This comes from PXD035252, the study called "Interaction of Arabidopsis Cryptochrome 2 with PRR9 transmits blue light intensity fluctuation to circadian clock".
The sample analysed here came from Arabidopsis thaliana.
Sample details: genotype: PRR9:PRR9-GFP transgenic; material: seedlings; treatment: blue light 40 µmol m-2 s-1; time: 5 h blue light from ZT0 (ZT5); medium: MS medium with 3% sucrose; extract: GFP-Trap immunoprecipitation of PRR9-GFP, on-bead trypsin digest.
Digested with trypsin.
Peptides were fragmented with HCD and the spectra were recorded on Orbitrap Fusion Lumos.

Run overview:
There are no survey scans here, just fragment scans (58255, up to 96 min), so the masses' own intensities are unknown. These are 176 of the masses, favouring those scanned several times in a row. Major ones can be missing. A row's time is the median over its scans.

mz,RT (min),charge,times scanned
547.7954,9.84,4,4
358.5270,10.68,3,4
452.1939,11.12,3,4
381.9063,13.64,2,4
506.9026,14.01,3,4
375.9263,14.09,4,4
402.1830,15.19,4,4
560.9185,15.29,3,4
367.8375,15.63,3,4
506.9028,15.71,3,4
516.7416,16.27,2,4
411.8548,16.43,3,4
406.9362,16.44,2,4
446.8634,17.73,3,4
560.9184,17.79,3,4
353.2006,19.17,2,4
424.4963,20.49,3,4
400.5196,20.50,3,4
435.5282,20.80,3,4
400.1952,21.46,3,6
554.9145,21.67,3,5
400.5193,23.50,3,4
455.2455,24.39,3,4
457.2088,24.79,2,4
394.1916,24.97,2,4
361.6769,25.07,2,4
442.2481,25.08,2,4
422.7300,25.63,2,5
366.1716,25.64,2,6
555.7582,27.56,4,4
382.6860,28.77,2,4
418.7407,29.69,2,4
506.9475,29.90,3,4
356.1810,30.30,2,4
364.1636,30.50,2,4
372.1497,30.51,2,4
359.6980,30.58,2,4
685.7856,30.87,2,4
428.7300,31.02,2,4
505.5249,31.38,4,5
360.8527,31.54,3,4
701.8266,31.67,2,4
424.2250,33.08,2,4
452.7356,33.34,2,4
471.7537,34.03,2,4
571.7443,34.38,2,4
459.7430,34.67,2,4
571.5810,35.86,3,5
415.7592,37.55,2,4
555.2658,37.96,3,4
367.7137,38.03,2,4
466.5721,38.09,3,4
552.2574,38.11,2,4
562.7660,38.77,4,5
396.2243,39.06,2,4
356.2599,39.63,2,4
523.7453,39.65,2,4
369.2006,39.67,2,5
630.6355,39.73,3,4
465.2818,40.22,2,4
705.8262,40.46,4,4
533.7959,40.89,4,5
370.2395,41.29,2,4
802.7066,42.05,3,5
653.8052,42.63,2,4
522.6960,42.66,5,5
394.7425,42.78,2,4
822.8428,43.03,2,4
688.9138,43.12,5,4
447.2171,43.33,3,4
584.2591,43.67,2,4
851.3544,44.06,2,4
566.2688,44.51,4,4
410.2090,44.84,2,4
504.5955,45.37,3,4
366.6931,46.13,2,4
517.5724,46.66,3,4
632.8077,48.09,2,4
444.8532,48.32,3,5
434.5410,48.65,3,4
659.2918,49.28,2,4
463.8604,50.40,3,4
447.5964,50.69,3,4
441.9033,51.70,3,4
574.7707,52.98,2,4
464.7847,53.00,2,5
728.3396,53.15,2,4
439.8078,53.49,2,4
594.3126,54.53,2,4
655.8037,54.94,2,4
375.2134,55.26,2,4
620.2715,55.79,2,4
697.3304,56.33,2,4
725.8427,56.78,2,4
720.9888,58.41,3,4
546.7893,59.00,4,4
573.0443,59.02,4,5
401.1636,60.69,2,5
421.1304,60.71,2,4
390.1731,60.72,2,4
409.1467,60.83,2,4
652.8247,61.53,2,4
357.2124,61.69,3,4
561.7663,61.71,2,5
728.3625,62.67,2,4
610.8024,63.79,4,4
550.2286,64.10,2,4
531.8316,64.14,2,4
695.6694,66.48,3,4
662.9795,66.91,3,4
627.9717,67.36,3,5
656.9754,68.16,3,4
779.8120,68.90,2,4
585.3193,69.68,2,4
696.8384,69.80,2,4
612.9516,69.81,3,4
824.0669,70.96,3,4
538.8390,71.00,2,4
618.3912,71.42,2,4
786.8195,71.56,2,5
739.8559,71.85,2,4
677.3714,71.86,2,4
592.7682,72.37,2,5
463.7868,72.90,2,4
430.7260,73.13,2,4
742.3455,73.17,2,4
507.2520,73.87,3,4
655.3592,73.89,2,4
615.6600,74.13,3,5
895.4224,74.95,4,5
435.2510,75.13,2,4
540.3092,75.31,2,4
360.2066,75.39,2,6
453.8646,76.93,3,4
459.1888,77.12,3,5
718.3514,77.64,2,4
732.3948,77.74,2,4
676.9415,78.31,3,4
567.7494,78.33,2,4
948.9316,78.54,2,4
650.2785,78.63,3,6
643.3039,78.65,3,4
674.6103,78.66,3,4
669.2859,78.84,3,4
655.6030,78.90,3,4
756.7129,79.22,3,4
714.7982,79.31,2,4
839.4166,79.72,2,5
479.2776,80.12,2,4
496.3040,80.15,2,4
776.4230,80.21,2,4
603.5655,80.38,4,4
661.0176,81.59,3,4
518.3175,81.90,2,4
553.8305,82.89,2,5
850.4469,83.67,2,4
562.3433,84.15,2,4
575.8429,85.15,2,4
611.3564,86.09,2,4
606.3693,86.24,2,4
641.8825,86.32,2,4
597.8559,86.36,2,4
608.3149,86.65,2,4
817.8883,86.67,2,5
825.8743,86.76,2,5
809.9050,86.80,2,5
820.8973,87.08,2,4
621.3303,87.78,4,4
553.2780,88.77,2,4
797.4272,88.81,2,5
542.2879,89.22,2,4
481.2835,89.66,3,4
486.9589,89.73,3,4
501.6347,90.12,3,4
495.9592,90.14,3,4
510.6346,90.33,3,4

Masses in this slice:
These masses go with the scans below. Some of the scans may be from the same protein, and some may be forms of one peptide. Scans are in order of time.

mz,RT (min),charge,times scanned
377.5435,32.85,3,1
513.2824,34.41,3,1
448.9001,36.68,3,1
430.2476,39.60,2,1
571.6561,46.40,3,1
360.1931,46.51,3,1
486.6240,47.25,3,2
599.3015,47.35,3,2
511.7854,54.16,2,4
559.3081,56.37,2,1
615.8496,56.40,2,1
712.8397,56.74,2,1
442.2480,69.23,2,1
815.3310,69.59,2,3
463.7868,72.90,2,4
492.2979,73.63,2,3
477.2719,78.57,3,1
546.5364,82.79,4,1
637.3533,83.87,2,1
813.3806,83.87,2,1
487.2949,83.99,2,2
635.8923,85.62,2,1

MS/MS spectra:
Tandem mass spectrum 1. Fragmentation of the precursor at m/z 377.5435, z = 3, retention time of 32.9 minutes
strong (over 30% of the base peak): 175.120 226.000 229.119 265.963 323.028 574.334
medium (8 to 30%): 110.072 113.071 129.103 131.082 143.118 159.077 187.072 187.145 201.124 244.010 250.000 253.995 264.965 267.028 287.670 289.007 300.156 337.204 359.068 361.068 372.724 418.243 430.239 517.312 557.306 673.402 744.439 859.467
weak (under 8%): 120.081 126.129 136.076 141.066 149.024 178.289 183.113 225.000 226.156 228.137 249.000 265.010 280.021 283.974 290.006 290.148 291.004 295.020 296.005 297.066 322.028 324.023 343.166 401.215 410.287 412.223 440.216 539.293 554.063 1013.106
Annotation:
* 175.120 = y(1)
* 290.148 = y(2)
* 418.243 = y(3)
* 517.312 = y(4)
* 574.334 = y(5)
* 287.670 = y(5)²⁺
* 673.402 = y(6)
* 337.204 = y(6)²⁺
* 744.439 = y(7)
* 372.724 = y(7)²⁺
* 859.467 = y(8)
* 430.239 = y(8)²⁺
* 159.077 = b(2)
* 401.215 = y(3)-NH3
* 557.306 = y(5)-NH3
* 141.066 = b(2)-H2O
* 440.216 = b(5)-H2O
* 131.082 = a(2)
* 228.137 = int. AVG
* 300.156 = int. LDA
Plausible peptides:
#1 GTLDAVGVKDR (confidence 99%)

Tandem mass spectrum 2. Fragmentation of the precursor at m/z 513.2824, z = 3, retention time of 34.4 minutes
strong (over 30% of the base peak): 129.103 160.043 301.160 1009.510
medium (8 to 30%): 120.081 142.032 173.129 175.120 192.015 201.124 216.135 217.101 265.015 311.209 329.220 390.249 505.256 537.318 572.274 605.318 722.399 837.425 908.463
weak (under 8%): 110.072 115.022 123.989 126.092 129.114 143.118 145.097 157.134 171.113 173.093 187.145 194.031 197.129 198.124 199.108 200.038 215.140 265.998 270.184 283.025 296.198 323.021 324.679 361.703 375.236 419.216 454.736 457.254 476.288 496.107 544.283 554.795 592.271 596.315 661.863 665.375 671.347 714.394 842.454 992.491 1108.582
Annotation:
* 175.120 = y(1)
* 390.249 = y(3)
* 537.318 = y(4)
* 665.375 = y(5)
* 722.399 = y(6)
* 361.703 = y(6)²⁺
* 837.425 = y(7)
* 419.216 = y(7)²⁺
* 908.463 = y(8)
* 454.736 = y(8)²⁺
* 1009.510 = y(9)
* 505.256 = y(9)²⁺
* 1108.582 = y(10)
* 554.795 = y(10)²⁺
* 605.318 = y(11)²⁺
* 661.863 = y(12)²⁺
* 216.135 = b(2)
* 329.220 = b(3)
* 324.679 = y(5)-NH3²⁺
* 992.491 = y(9)-NH3
* 596.315 = y(11)-H2O²⁺
* 198.124 = b(2)-H2O
* 199.108 = b(2)-NH3
* 311.209 = b(3)-H2O
* 120.081 = imm F
* 129.114 = imm R
Plausible peptides:
#1 SKITVTADGQFSKR (confidence 99%)

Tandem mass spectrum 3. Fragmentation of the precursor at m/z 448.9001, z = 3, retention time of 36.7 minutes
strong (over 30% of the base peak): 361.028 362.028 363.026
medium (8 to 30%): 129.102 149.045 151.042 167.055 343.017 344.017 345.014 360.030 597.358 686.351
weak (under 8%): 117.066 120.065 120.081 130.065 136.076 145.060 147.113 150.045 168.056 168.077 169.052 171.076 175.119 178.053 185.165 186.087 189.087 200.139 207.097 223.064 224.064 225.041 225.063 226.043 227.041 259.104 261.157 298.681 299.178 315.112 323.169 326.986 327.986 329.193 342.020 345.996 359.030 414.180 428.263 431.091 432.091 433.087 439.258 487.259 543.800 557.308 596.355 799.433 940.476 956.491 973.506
Annotation:
* 147.113 = y(1)
* 261.157 = y(2)
* 973.506 = y(8)
* 487.259 = y(8)²⁺
* 543.800 = y(9)²⁺
* 145.060 = b(2)
* 259.104 = b(3)
* 956.491 = b(9)
* 129.102 = y(1)-H2O
* 117.066 = a(2)
Plausible peptides:
#1 SGNIADRIEQNK (confidence 90%)
Probable second peptide in the scan: VIEVEGPR, charge 2, m/z 449.75; its peaks: y(1) 175.119, y(3) 329.193, y(5) 557.308, y(6) 686.351, y(7) 799.433

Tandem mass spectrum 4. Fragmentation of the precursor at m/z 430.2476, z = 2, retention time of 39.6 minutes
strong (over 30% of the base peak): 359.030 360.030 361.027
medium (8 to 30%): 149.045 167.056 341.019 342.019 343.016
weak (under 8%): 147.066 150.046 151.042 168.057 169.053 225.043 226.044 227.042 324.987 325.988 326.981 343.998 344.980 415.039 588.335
Annotation:
* 588.335 = y(6)
Plausible peptides:
#1 GTLDAVGVK (confidence 60%)

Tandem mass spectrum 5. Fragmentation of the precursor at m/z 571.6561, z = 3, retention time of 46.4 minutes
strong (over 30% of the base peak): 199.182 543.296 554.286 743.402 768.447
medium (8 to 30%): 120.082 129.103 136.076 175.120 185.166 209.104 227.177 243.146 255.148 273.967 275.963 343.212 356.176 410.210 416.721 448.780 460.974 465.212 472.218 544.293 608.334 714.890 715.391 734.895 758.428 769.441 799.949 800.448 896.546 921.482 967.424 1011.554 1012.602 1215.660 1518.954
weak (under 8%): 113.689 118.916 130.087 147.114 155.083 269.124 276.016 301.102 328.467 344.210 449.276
Annotation:
* 175.120 = y(1)
* 343.212 = y(3)
* 768.447 = y(7)
* 896.546 = y(8)
* 448.780 = y(8)²⁺
* 1011.554 = y(9)
* 1215.660 = y(11)
* 608.334 = y(11)²⁺
* 714.890 = y(14)²⁺
* 743.402 = y(15)²⁺
* 799.949 = y(16)²⁺
* 227.177 = b(2)
* 769.441 = b(16)²⁺
* 734.895 = y(15)-NH3²⁺
* 199.182 = a(2)
* 120.082 = imm F
* 715.391 = y(14)²⁺ isotope
* 800.448 = y(16)²⁺ isotope
Plausible peptides:
#1 LLGGGVGFDKPEAKPAR with an M+1 precursor (confidence 99%)

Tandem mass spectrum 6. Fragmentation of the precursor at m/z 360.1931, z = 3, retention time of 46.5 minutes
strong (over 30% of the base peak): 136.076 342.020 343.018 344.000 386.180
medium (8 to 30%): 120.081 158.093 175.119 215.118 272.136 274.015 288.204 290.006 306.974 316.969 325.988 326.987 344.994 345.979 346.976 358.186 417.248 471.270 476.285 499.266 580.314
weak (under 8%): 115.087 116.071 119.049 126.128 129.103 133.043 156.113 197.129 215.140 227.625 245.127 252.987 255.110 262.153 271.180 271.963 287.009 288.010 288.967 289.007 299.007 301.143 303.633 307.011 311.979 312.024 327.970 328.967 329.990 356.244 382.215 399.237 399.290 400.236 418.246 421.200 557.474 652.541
Annotation:
* 175.119 = y(1)
* 288.204 = y(2)
* 417.248 = y(3)
* 580.314 = y(4)
* 272.136 = b(2)
* 386.180 = b(3)
* 499.266 = b(4)
* 158.093 = y(1)-NH3
* 271.180 = y(2)-NH3
* 399.237 = y(3)-H2O
* 255.110 = b(2)-NH3
* 358.186 = a(3)
* 471.270 = a(4)
* 136.076 = imm Y
Plausible peptides:
#1 DRNLYELR (confidence 99%)

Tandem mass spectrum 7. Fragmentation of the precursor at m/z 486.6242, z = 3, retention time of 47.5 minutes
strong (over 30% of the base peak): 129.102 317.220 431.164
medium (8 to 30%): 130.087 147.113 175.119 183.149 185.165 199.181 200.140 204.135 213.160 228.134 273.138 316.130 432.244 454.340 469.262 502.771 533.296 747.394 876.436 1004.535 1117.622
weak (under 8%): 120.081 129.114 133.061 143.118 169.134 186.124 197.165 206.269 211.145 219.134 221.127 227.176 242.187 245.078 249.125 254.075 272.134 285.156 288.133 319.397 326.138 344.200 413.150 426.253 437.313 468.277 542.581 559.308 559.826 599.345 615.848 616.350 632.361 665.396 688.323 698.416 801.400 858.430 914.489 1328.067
Annotation:
* 147.113 = y(1)
* 204.135 = y(2)
* 317.220 = y(3)
* 432.244 = y(4)
* 533.296 = y(5)
* 632.361 = y(6)
* 747.394 = y(7)
* 876.436 = y(8)
* 1004.535 = y(9)
* 502.771 = y(9)²⁺
* 1117.622 = y(10)
* 559.308 = y(10)²⁺
* 615.848 = y(11)²⁺
* 665.396 = y(12)²⁺
* 454.340 = b(4)
* 129.102 = y(1)-H2O
* 130.087 = y(1)-NH3
* 186.124 = y(2)-H2O
* 858.430 = y(8)-H2O
* 211.145 = b(2)-NH3
* 437.313 = b(4)-NH3
* 616.350 = y(11)²⁺ isotope
Plausible peptides:
#1 KVILKEDVTDLGK (confidence 99%)

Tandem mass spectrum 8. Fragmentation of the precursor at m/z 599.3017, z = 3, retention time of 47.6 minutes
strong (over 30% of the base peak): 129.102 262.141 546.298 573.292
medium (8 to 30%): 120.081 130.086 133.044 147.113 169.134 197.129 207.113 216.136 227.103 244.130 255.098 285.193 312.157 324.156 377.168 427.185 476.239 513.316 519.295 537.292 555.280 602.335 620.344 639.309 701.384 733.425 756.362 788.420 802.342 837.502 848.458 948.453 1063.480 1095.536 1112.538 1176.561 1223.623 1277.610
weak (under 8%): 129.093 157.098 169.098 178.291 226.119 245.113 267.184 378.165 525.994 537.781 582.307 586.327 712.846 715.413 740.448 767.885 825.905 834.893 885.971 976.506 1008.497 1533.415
Annotation:
* 147.113 = y(1)
* 262.141 = y(2)
* 377.168 = y(3)
* 476.239 = y(4)
* 573.292 = y(5)
* 701.384 = y(6)
* 788.420 = y(7)
* 948.453 = y(8)
* 1063.480 = y(9)
* 1176.561 = y(10)
* 1277.610 = y(11)
* 639.309 = y(11)²⁺
* 712.846 = y(12)²⁺
* 756.362 = y(13)²⁺
* 285.193 = b(3)
* 519.295 = b(5)
* 620.344 = b(6)
* 733.425 = b(7)
* 848.458 = b(8)
* 1008.497 = b(9)
* 1223.623 = b(11)
* 767.885 = b(14)²⁺
* 129.102 = y(1)-H2O
* 130.086 = y(1)-NH3
* 244.130 = y(2)-H2O
* 245.113 = y(2)-NH3
* 555.280 = y(5)-H2O
* 169.098 = b(2)-NH3
* 267.184 = b(3)-H2O
* 602.335 = b(6)-H2O
* 715.413 = b(7)-H2O
* 157.098 = int. GV
* 169.134 = int. PV-CO
* 197.129 = int. PV
* 216.136 = int. SK
* 312.157 = int. PVD
* 427.185 = int. PVDD
* 120.081 = imm F
* 133.044 = imm C(cam)
Plausible peptides:
#1 KGVSFTIDC[Carbamidomethyl]SKPVDDK (confidence 99%)

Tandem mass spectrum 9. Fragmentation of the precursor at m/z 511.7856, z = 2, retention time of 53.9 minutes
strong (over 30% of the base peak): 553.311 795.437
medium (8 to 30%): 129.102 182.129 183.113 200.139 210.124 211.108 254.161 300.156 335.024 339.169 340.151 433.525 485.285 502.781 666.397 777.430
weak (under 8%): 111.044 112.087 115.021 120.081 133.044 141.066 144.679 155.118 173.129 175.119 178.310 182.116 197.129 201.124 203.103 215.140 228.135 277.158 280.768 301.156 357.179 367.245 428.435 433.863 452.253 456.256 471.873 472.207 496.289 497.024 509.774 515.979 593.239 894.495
Annotation:
* 203.103 = y(2)
* 300.156 = y(3)
* 456.256 = y(4)
* 553.311 = y(5)
* 277.158 = y(5)²⁺
* 666.397 = y(6)
* 795.437 = y(7)
* 894.495 = y(8)
* 228.135 = b(2)
* 357.179 = b(3)
* 777.430 = y(7)-H2O
* 210.124 = b(2)-H2O
* 211.108 = b(2)-NH3
* 339.169 = b(3)-H2O
* 340.151 = b(3)-NH3
* 452.253 = b(4)-H2O
* 200.139 = a(2)
* 502.781 = p-H2O²⁺
* 254.161 = int. PR
* 367.245 = int. LPR
* 496.289 = int. ELPR
* 112.087 = imm R-NH3
Plausible peptides:
#1 QVELPRPPS (confidence 99%)

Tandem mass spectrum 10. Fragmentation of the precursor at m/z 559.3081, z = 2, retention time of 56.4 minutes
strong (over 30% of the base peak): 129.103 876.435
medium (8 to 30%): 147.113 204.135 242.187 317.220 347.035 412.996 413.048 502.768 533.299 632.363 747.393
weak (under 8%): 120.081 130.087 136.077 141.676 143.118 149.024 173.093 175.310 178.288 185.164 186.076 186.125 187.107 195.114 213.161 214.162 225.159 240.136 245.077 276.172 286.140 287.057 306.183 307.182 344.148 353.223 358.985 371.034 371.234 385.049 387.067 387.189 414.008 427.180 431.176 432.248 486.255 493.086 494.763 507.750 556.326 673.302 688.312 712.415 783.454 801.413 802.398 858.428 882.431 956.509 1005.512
Compared with scan 7, the neutral mass is about 340.25 Da lighter. Shared peaks include scan 7's y(2), y(3), y(4), y(5), y(6), y(7), y(8) and y(9)²⁺.
Annotation:
* 147.113 = y(1)
* 204.135 = y(2)
* 317.220 = y(3)
* 432.248 = y(4)
* 533.299 = y(5)
* 632.363 = y(6)
* 747.393 = y(7)
* 876.435 = y(8)
* 502.768 = y(9)²⁺
* 242.187 = b(2)
* 371.234 = b(3)
* 486.255 = b(4)
* 801.413 = b(7)
* 129.103 = y(1)-H2O
* 130.087 = y(1)-NH3
* 186.125 = y(2)-H2O
* 187.107 = y(2)-NH3
* 858.428 = y(8)-H2O
* 225.159 = b(2)-NH3
* 353.223 = b(3)-H2O
* 245.077 = int. ED
* 286.140 = int. DLG
* 344.148 = int. EDV
* 387.189 = int. TDLG
Plausible peptides:
#1 LKEDVTDLGK (confidence 99%)

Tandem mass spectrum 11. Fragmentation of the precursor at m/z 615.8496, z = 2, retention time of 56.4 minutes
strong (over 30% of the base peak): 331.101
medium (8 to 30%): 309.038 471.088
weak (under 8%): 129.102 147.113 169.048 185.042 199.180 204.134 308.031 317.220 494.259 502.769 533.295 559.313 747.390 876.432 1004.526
Against scan 10, this peptide measures about 113.08 Da heavier. Shared peaks include that scan's y(1), y(2), y(3), y(5), y(7), y(8) and y(9)²⁺.
Annotation:
* 147.113 = y(1)
* 204.134 = y(2)
* 317.220 = y(3)
* 533.295 = y(5)
* 747.390 = y(7)
* 876.432 = y(8)
* 1004.526 = y(9)
* 502.769 = y(9)²⁺
* 559.313 = y(10)²⁺
* 129.102 = y(1)-H2O
* 494.259 = y(9)-NH3²⁺
* 199.180 = a(2)
Plausible peptides:
#1 ILKEDVTDLGK (confidence 90%)

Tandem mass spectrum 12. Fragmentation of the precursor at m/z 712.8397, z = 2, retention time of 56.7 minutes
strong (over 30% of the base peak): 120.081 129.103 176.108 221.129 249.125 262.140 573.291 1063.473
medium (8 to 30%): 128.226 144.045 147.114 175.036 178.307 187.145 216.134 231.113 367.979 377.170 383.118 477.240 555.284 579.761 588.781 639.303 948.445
Compared with scan 8, the neutral mass is about 371.22 Da lighter. Recurring here: that scan's y(1), y(2), y(3), y(5), y(8), y(9) and y(11)²⁺. Moved by the same mass: scan 8's b(6) to 249.125 (b(2) here), b(8) to 477.240 (b(4) here).
Annotation:
* 147.114 = y(1)
* 262.140 = y(2)
* 377.170 = y(3)
* 573.291 = y(5)
* 948.445 = y(8)
* 1063.473 = y(9)
* 588.781 = y(10)²⁺
* 639.303 = y(11)²⁺
* 249.125 = b(2)
* 477.240 = b(4)
* 129.103 = y(1)-H2O
* 555.284 = y(5)-H2O
* 231.113 = b(2)-H2O
* 221.129 = a(2)
* 216.134 = int. SK
* 120.081 = imm F
Plausible peptides:
#1 FTIDC[Carbamidomethyl]SKPVDDK (confidence 99%)

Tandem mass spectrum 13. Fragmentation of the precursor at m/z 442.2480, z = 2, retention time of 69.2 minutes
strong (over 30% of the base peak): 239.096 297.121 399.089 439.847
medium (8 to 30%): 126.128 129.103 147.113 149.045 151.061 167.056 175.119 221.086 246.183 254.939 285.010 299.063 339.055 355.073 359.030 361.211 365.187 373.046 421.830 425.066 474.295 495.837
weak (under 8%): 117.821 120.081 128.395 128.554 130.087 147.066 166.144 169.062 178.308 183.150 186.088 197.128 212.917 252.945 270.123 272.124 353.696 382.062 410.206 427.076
Annotation:
* 147.113 = y(1)
* 246.183 = y(2)
* 361.211 = y(3)
* 474.295 = y(4)
* 169.062 = b(2)
* 297.121 = b(3)
* 410.206 = b(4)
* 129.103 = y(1)-H2O
* 130.087 = y(1)-NH3
Plausible peptides:
#1 [Gln->pyro-Glu]-QGQLLDVK (confidence 99%)

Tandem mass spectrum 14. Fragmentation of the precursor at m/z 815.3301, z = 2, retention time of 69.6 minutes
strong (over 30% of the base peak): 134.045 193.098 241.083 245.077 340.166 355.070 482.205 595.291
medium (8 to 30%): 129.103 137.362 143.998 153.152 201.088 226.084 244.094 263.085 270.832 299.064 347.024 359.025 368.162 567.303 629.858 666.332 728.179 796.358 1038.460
Annotation:
* 134.045 = y(1)
* 263.085 = y(2)
* 368.162 = b(2)
* 482.205 = b(3)
* 595.291 = b(4)
* 666.332 = b(5)
* 1038.460 = b(8)
* 245.077 = y(2)-H2O
* 193.098 = a(1)
* 340.166 = a(2)
* 201.088 = int. AE
* 226.084 = int. EN-H2O
* 244.094 = int. EN
Plausible peptides:
#1 [Carbamidomethyl]-YFNIAENEAEEED (confidence 75%)

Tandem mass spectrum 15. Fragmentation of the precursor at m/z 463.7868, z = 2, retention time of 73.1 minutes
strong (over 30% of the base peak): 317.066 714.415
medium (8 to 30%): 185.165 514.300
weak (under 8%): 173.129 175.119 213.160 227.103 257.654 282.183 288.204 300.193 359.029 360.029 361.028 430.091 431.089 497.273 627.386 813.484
Annotation:
* 175.119 = y(1)
* 288.204 = y(2)
* 514.300 = y(4)
* 257.654 = y(4)²⁺
* 627.386 = y(5)
* 714.415 = y(6)
* 813.484 = y(7)
* 213.160 = b(2)
* 300.193 = b(3)
* 497.273 = y(4)-NH3
* 282.183 = b(3)-H2O
* 185.165 = a(2)
* 227.103 = int. PE
Plausible peptides:
#1 LVSLPEIR (confidence 99%)

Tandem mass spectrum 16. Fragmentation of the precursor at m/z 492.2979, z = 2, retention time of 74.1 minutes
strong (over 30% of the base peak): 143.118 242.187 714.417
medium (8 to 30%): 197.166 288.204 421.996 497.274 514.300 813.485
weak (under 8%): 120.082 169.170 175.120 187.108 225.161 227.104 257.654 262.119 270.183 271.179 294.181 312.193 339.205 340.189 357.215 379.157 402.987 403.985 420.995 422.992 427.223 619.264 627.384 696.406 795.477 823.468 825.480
Compared with scan 15, this peptide measures about 57.02 Da heavier. Recurring here: that scan's y(1), y(2), y(4), y(4)²⁺, y(5), y(6) and y(7). Moved by the same mass: scan 15's b(2) to 270.183, b(3) to 357.215.
Annotation:
* 175.120 = y(1)
* 288.204 = y(2)
* 514.300 = y(4)
* 257.654 = y(4)²⁺
* 627.384 = y(5)
* 714.417 = y(6)
* 813.485 = y(7)
* 270.183 = b(2)
* 357.215 = b(3)
* 271.179 = y(2)-NH3
* 497.274 = y(4)-NH3
* 795.477 = y(7)-H2O
* 339.205 = b(3)-H2O
* 143.118 = a(1)
* 242.187 = a(2)
* 187.108 = int. VS
* 227.104 = int. PE
* 340.189 = int. LPE
* 427.223 = int. SLPE
Plausible peptides:
#1 [Carbamidomethyl]-LVSLPEIR (confidence 85%)

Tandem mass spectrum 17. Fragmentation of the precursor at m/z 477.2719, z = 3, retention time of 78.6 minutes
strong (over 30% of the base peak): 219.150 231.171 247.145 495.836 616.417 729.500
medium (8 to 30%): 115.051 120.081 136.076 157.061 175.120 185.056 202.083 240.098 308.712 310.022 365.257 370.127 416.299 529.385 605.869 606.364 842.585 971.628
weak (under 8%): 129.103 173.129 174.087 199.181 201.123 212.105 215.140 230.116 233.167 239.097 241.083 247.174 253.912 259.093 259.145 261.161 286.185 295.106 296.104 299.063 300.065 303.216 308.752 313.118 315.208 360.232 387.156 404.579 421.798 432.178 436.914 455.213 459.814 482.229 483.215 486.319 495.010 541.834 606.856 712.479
Annotation:
* 175.120 = y(1)
* 303.216 = y(2)
* 416.299 = y(3)
* 529.385 = y(4)
* 616.417 = y(5)
* 308.712 = y(5)²⁺
* 729.500 = y(6)
* 365.257 = y(6)²⁺
* 842.585 = y(7)
* 421.798 = y(7)²⁺
* 971.628 = y(8)
* 486.319 = y(8)²⁺
* 202.083 = b(2)
* 286.185 = y(2)-NH3
* 712.479 = y(6)-NH3
* 541.834 = y(9)-H2O²⁺
* 605.869 = y(10)-H2O²⁺
* 185.056 = b(2)-NH3
* 313.118 = b(3)-NH3
* 174.087 = a(2)
* 387.156 = int. QEE
Plausible peptides:
#1 SNQEEIISLLKR (confidence 99%)

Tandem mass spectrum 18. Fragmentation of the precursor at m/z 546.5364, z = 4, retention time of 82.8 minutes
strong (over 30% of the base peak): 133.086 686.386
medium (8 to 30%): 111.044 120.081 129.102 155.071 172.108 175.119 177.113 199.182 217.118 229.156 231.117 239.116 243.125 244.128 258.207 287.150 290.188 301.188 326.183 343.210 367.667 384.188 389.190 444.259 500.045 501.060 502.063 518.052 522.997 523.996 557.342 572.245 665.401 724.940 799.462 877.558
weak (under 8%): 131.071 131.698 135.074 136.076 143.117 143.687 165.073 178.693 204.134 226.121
Annotation:
* 175.119 = y(1)
* 343.210 = y(3)
* 172.108 = y(3)²⁺
* 444.259 = y(4)
* 557.342 = y(5)
* 686.386 = y(6)
* 799.462 = y(7)
* 239.116 = b(2)
* 367.667 = b(6)²⁺
* 572.245 = b(9)²⁺
* 326.183 = y(3)-NH3
* 120.081 = imm F
Plausible peptides:
#1 THQHTEFFDKLIELTPAR (confidence 99%)

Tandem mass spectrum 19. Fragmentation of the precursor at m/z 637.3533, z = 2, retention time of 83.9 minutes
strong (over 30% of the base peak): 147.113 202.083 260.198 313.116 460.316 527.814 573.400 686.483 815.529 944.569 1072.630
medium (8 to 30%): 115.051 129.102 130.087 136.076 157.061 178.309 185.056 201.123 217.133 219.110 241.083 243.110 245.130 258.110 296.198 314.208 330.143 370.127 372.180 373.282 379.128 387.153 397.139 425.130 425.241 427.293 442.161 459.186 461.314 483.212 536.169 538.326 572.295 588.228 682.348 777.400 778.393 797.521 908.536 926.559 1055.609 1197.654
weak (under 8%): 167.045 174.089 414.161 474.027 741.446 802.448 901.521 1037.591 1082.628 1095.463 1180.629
Compared with scan 17, this peptide measures about 156.10 Da lighter. The peaks in common include scan 17's b(2). Moved by the same mass: that scan's y(2) to 147.113 (y(1) here), y(3) to 260.198 (y(2) here), y(4) to 373.282 (y(3) here), y(5) to 460.316 (y(4) here), y(6) to 573.400 (y(5) here).
Annotation:
* 147.113 = y(1)
* 260.198 = y(2)
* 373.282 = y(3)
* 460.316 = y(4)
* 573.400 = y(5)
* 686.483 = y(6)
* 815.529 = y(7)
* 944.569 = y(8)
* 1072.630 = y(9)
* 202.083 = b(2)
* 330.143 = b(3)
* 459.186 = b(4)
* 588.228 = b(5)
* 129.102 = y(1)-H2O
* 130.087 = y(1)-NH3
* 797.521 = y(7)-H2O
* 926.559 = y(8)-H2O
* 1055.609 = y(9)-NH3
* 527.814 = y(9)-H2O²⁺
* 185.056 = b(2)-NH3
* 313.116 = b(3)-NH3
* 442.161 = b(4)-NH3
* 174.089 = a(2)
* 201.123 = int. IS
* 243.110 = int. NQ
* 258.110 = int. QE
* 296.198 = int. IIS-H2O
* 314.208 = int. IIS
* 372.180 = int. EEI
* 387.153 = int. QEE
* 427.293 = int. IISL
Plausible peptides:
#1 SNQEEIISLLK (confidence 99%)

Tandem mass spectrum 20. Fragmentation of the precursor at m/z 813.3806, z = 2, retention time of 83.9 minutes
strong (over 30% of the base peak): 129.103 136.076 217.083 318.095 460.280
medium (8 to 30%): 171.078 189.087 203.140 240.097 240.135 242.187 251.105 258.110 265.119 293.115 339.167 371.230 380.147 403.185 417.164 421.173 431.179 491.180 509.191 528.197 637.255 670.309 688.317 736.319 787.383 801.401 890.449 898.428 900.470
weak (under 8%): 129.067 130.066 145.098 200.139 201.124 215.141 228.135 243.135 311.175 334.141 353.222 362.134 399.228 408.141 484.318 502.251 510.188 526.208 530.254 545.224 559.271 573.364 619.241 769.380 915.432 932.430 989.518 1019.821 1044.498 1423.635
Annotation:
* 203.140 = y(2)
* 460.280 = y(4)
* 573.364 = y(5)
* 890.449 = y(8)
* 989.518 = y(9)
* 217.083 = b(2)
* 380.147 = b(3)
* 509.191 = b(4)
* 637.255 = b(5)
* 736.319 = b(6)
* 1423.635 = b(12)
* 362.134 = b(3)-H2O
* 491.180 = b(4)-H2O
* 619.241 = b(5)-H2O
* 189.087 = a(2)
* 318.095 = int. SDD
* 353.222 = int. IKE-H2O
* 371.230 = int. IKE
* 408.141 = int. DYE
* 417.164 = int. VSDD
* 421.173 = int. YEQ
* 431.179 = int. SDDI
* 484.318 = int. IKEL
* 136.076 = imm Y
Plausible peptides:
#1 TDYEQVSDDIKELA (confidence 99%)

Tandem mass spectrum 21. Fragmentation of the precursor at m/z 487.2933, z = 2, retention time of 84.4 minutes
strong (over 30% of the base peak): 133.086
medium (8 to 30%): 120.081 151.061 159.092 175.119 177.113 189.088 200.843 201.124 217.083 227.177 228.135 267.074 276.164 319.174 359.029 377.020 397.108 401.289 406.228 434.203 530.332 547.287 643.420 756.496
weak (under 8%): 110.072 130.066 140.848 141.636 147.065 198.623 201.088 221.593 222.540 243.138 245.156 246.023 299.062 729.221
Annotation:
* 175.119 = y(1)
* 401.289 = y(3)
* 530.332 = y(4)
* 643.420 = y(5)
* 756.496 = y(6)
* 217.083 = b(2)
* 189.088 = a(2)
Plausible peptides:
#1 SELLELIR with an M+1 precursor (confidence 99%)

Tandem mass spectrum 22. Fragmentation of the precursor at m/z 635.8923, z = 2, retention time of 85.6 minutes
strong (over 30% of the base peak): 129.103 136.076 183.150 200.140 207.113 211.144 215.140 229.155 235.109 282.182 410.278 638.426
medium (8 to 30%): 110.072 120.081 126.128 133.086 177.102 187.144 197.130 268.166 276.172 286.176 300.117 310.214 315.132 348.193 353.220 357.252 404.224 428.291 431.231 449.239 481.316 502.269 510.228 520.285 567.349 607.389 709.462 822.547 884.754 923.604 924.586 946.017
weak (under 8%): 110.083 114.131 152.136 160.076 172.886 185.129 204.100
Annotation:
* 229.155 = y(2)
* 357.252 = y(3)
* 428.291 = y(4)
* 638.426 = y(6)
* 709.462 = y(7)
* 822.547 = y(8)
* 923.604 = y(9)
* 235.109 = b(2)
* 348.193 = b(3)
* 449.239 = b(4)
* 211.144 = y(2)-H2O
* 410.278 = y(4)-H2O
* 431.231 = b(4)-H2O
* 207.113 = a(2)
* 268.166 = int. AIT-H2O
* 282.182 = int. LAP
* 286.176 = int. AIT
* 353.220 = int. APIA
* 136.076 = imm Y
Plausible peptides:
#1 YAITLAPIAKPL (confidence 99%)

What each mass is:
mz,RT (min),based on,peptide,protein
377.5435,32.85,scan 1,GTLDAVGVKDR,rps12-A
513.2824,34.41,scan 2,SKITVTADGQFSKR,RPL22C (or a close relative)
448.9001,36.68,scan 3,SGNIADRIEQNK,Surfeit locus protein 6 (A0A654FYJ4)
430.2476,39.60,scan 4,GTLDAVGVK (uncertain),"rps12-A, if the peptide is right"
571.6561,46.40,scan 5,LLGGGVGFDKPEAKPAR with an M+1 precursor,RBD1
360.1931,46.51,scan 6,DRNLYELR,RPL22C (or a close relative)
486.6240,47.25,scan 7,KVILKEDVTDLGK,RPL9
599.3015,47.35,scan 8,KGVSFTIDC[Carbamidomethyl]SKPVDDK,RPL22C (or a close relative)
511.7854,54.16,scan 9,QVELPRPPS,Rho termination factor-like N-terminal domain-containing protein (A0A5S9XU06)
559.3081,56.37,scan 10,LKEDVTDLGK,RPL9
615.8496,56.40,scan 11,ILKEDVTDLGK,RPL9
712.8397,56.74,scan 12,FTIDC[Carbamidomethyl]SKPVDDK,RPL22C (or a close relative)
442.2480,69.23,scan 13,[Gln->pyro-Glu]-QGQLLDVK,RPL9
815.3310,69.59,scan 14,[Carbamidomethyl]-YFNIAENEAEEED (uncertain),"RPL22C, if the peptide is right"
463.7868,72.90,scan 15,LVSLPEIR,RPL9
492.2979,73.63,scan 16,[Carbamidomethyl]-LVSLPEIR,RPL9
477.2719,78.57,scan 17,SNQEEIISLLKR,Rho termination factor-like N-terminal domain-containing protein (A0A5S9XU06)
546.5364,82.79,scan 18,THQHTEFFDKLIELTPAR,Surfeit locus protein 6 (A0A654FYJ4)
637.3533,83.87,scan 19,SNQEEIISLLK,Rho termination factor-like N-terminal domain-containing protein (A0A5S9XU06)
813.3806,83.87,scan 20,TDYEQVSDDIKELA,At5g08180
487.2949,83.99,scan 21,SELLELIR with an M+1 precursor,Rho termination factor-like N-terminal domain-containing protein (A0A5S9XU06)
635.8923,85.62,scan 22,YAITLAPIAKPL,At5g08180

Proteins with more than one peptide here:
- Scans 2, 6, 8 and 12: 4 peptides of Large ribosomal subunit protein eL22y (RPL22C, Q9FE58). These scans cover residues 14-29, 64-77 and 104-111 of its 124 residues. Each could also come from a close relative. Scan 14 may belong here too.
- Scans 3 and 18: 2 peptides of Surfeit locus protein 6 (AN1_LOCUS21330, A0A654FYJ4). These scans cover residues 24-41 and 346-357 of its 386 residues.
- Scans 7, 10, 11, 13, 15 and 16: 5 peptides of Large ribosomal subunit protein bL9c (RPL9, P25864). These scans cover residues 51-71 and 164-171 of its 197 residues.
- Scans 9, 17, 19 and 21: 4 peptides of Rho termination factor-like N-terminal domain-containing protein (C24_LOCUS18486, A0A5S9XU06). These scans cover residues 91-102, 159-167 and 229-236 of its 238 residues.
- Scans 20 and 22: 2 peptides of H/ACA ribonucleoprotein complex subunit 2-like protein (At5g08180, Q9LEY9). These scans cover residues 18-29 and 139-152 of its 156 residues.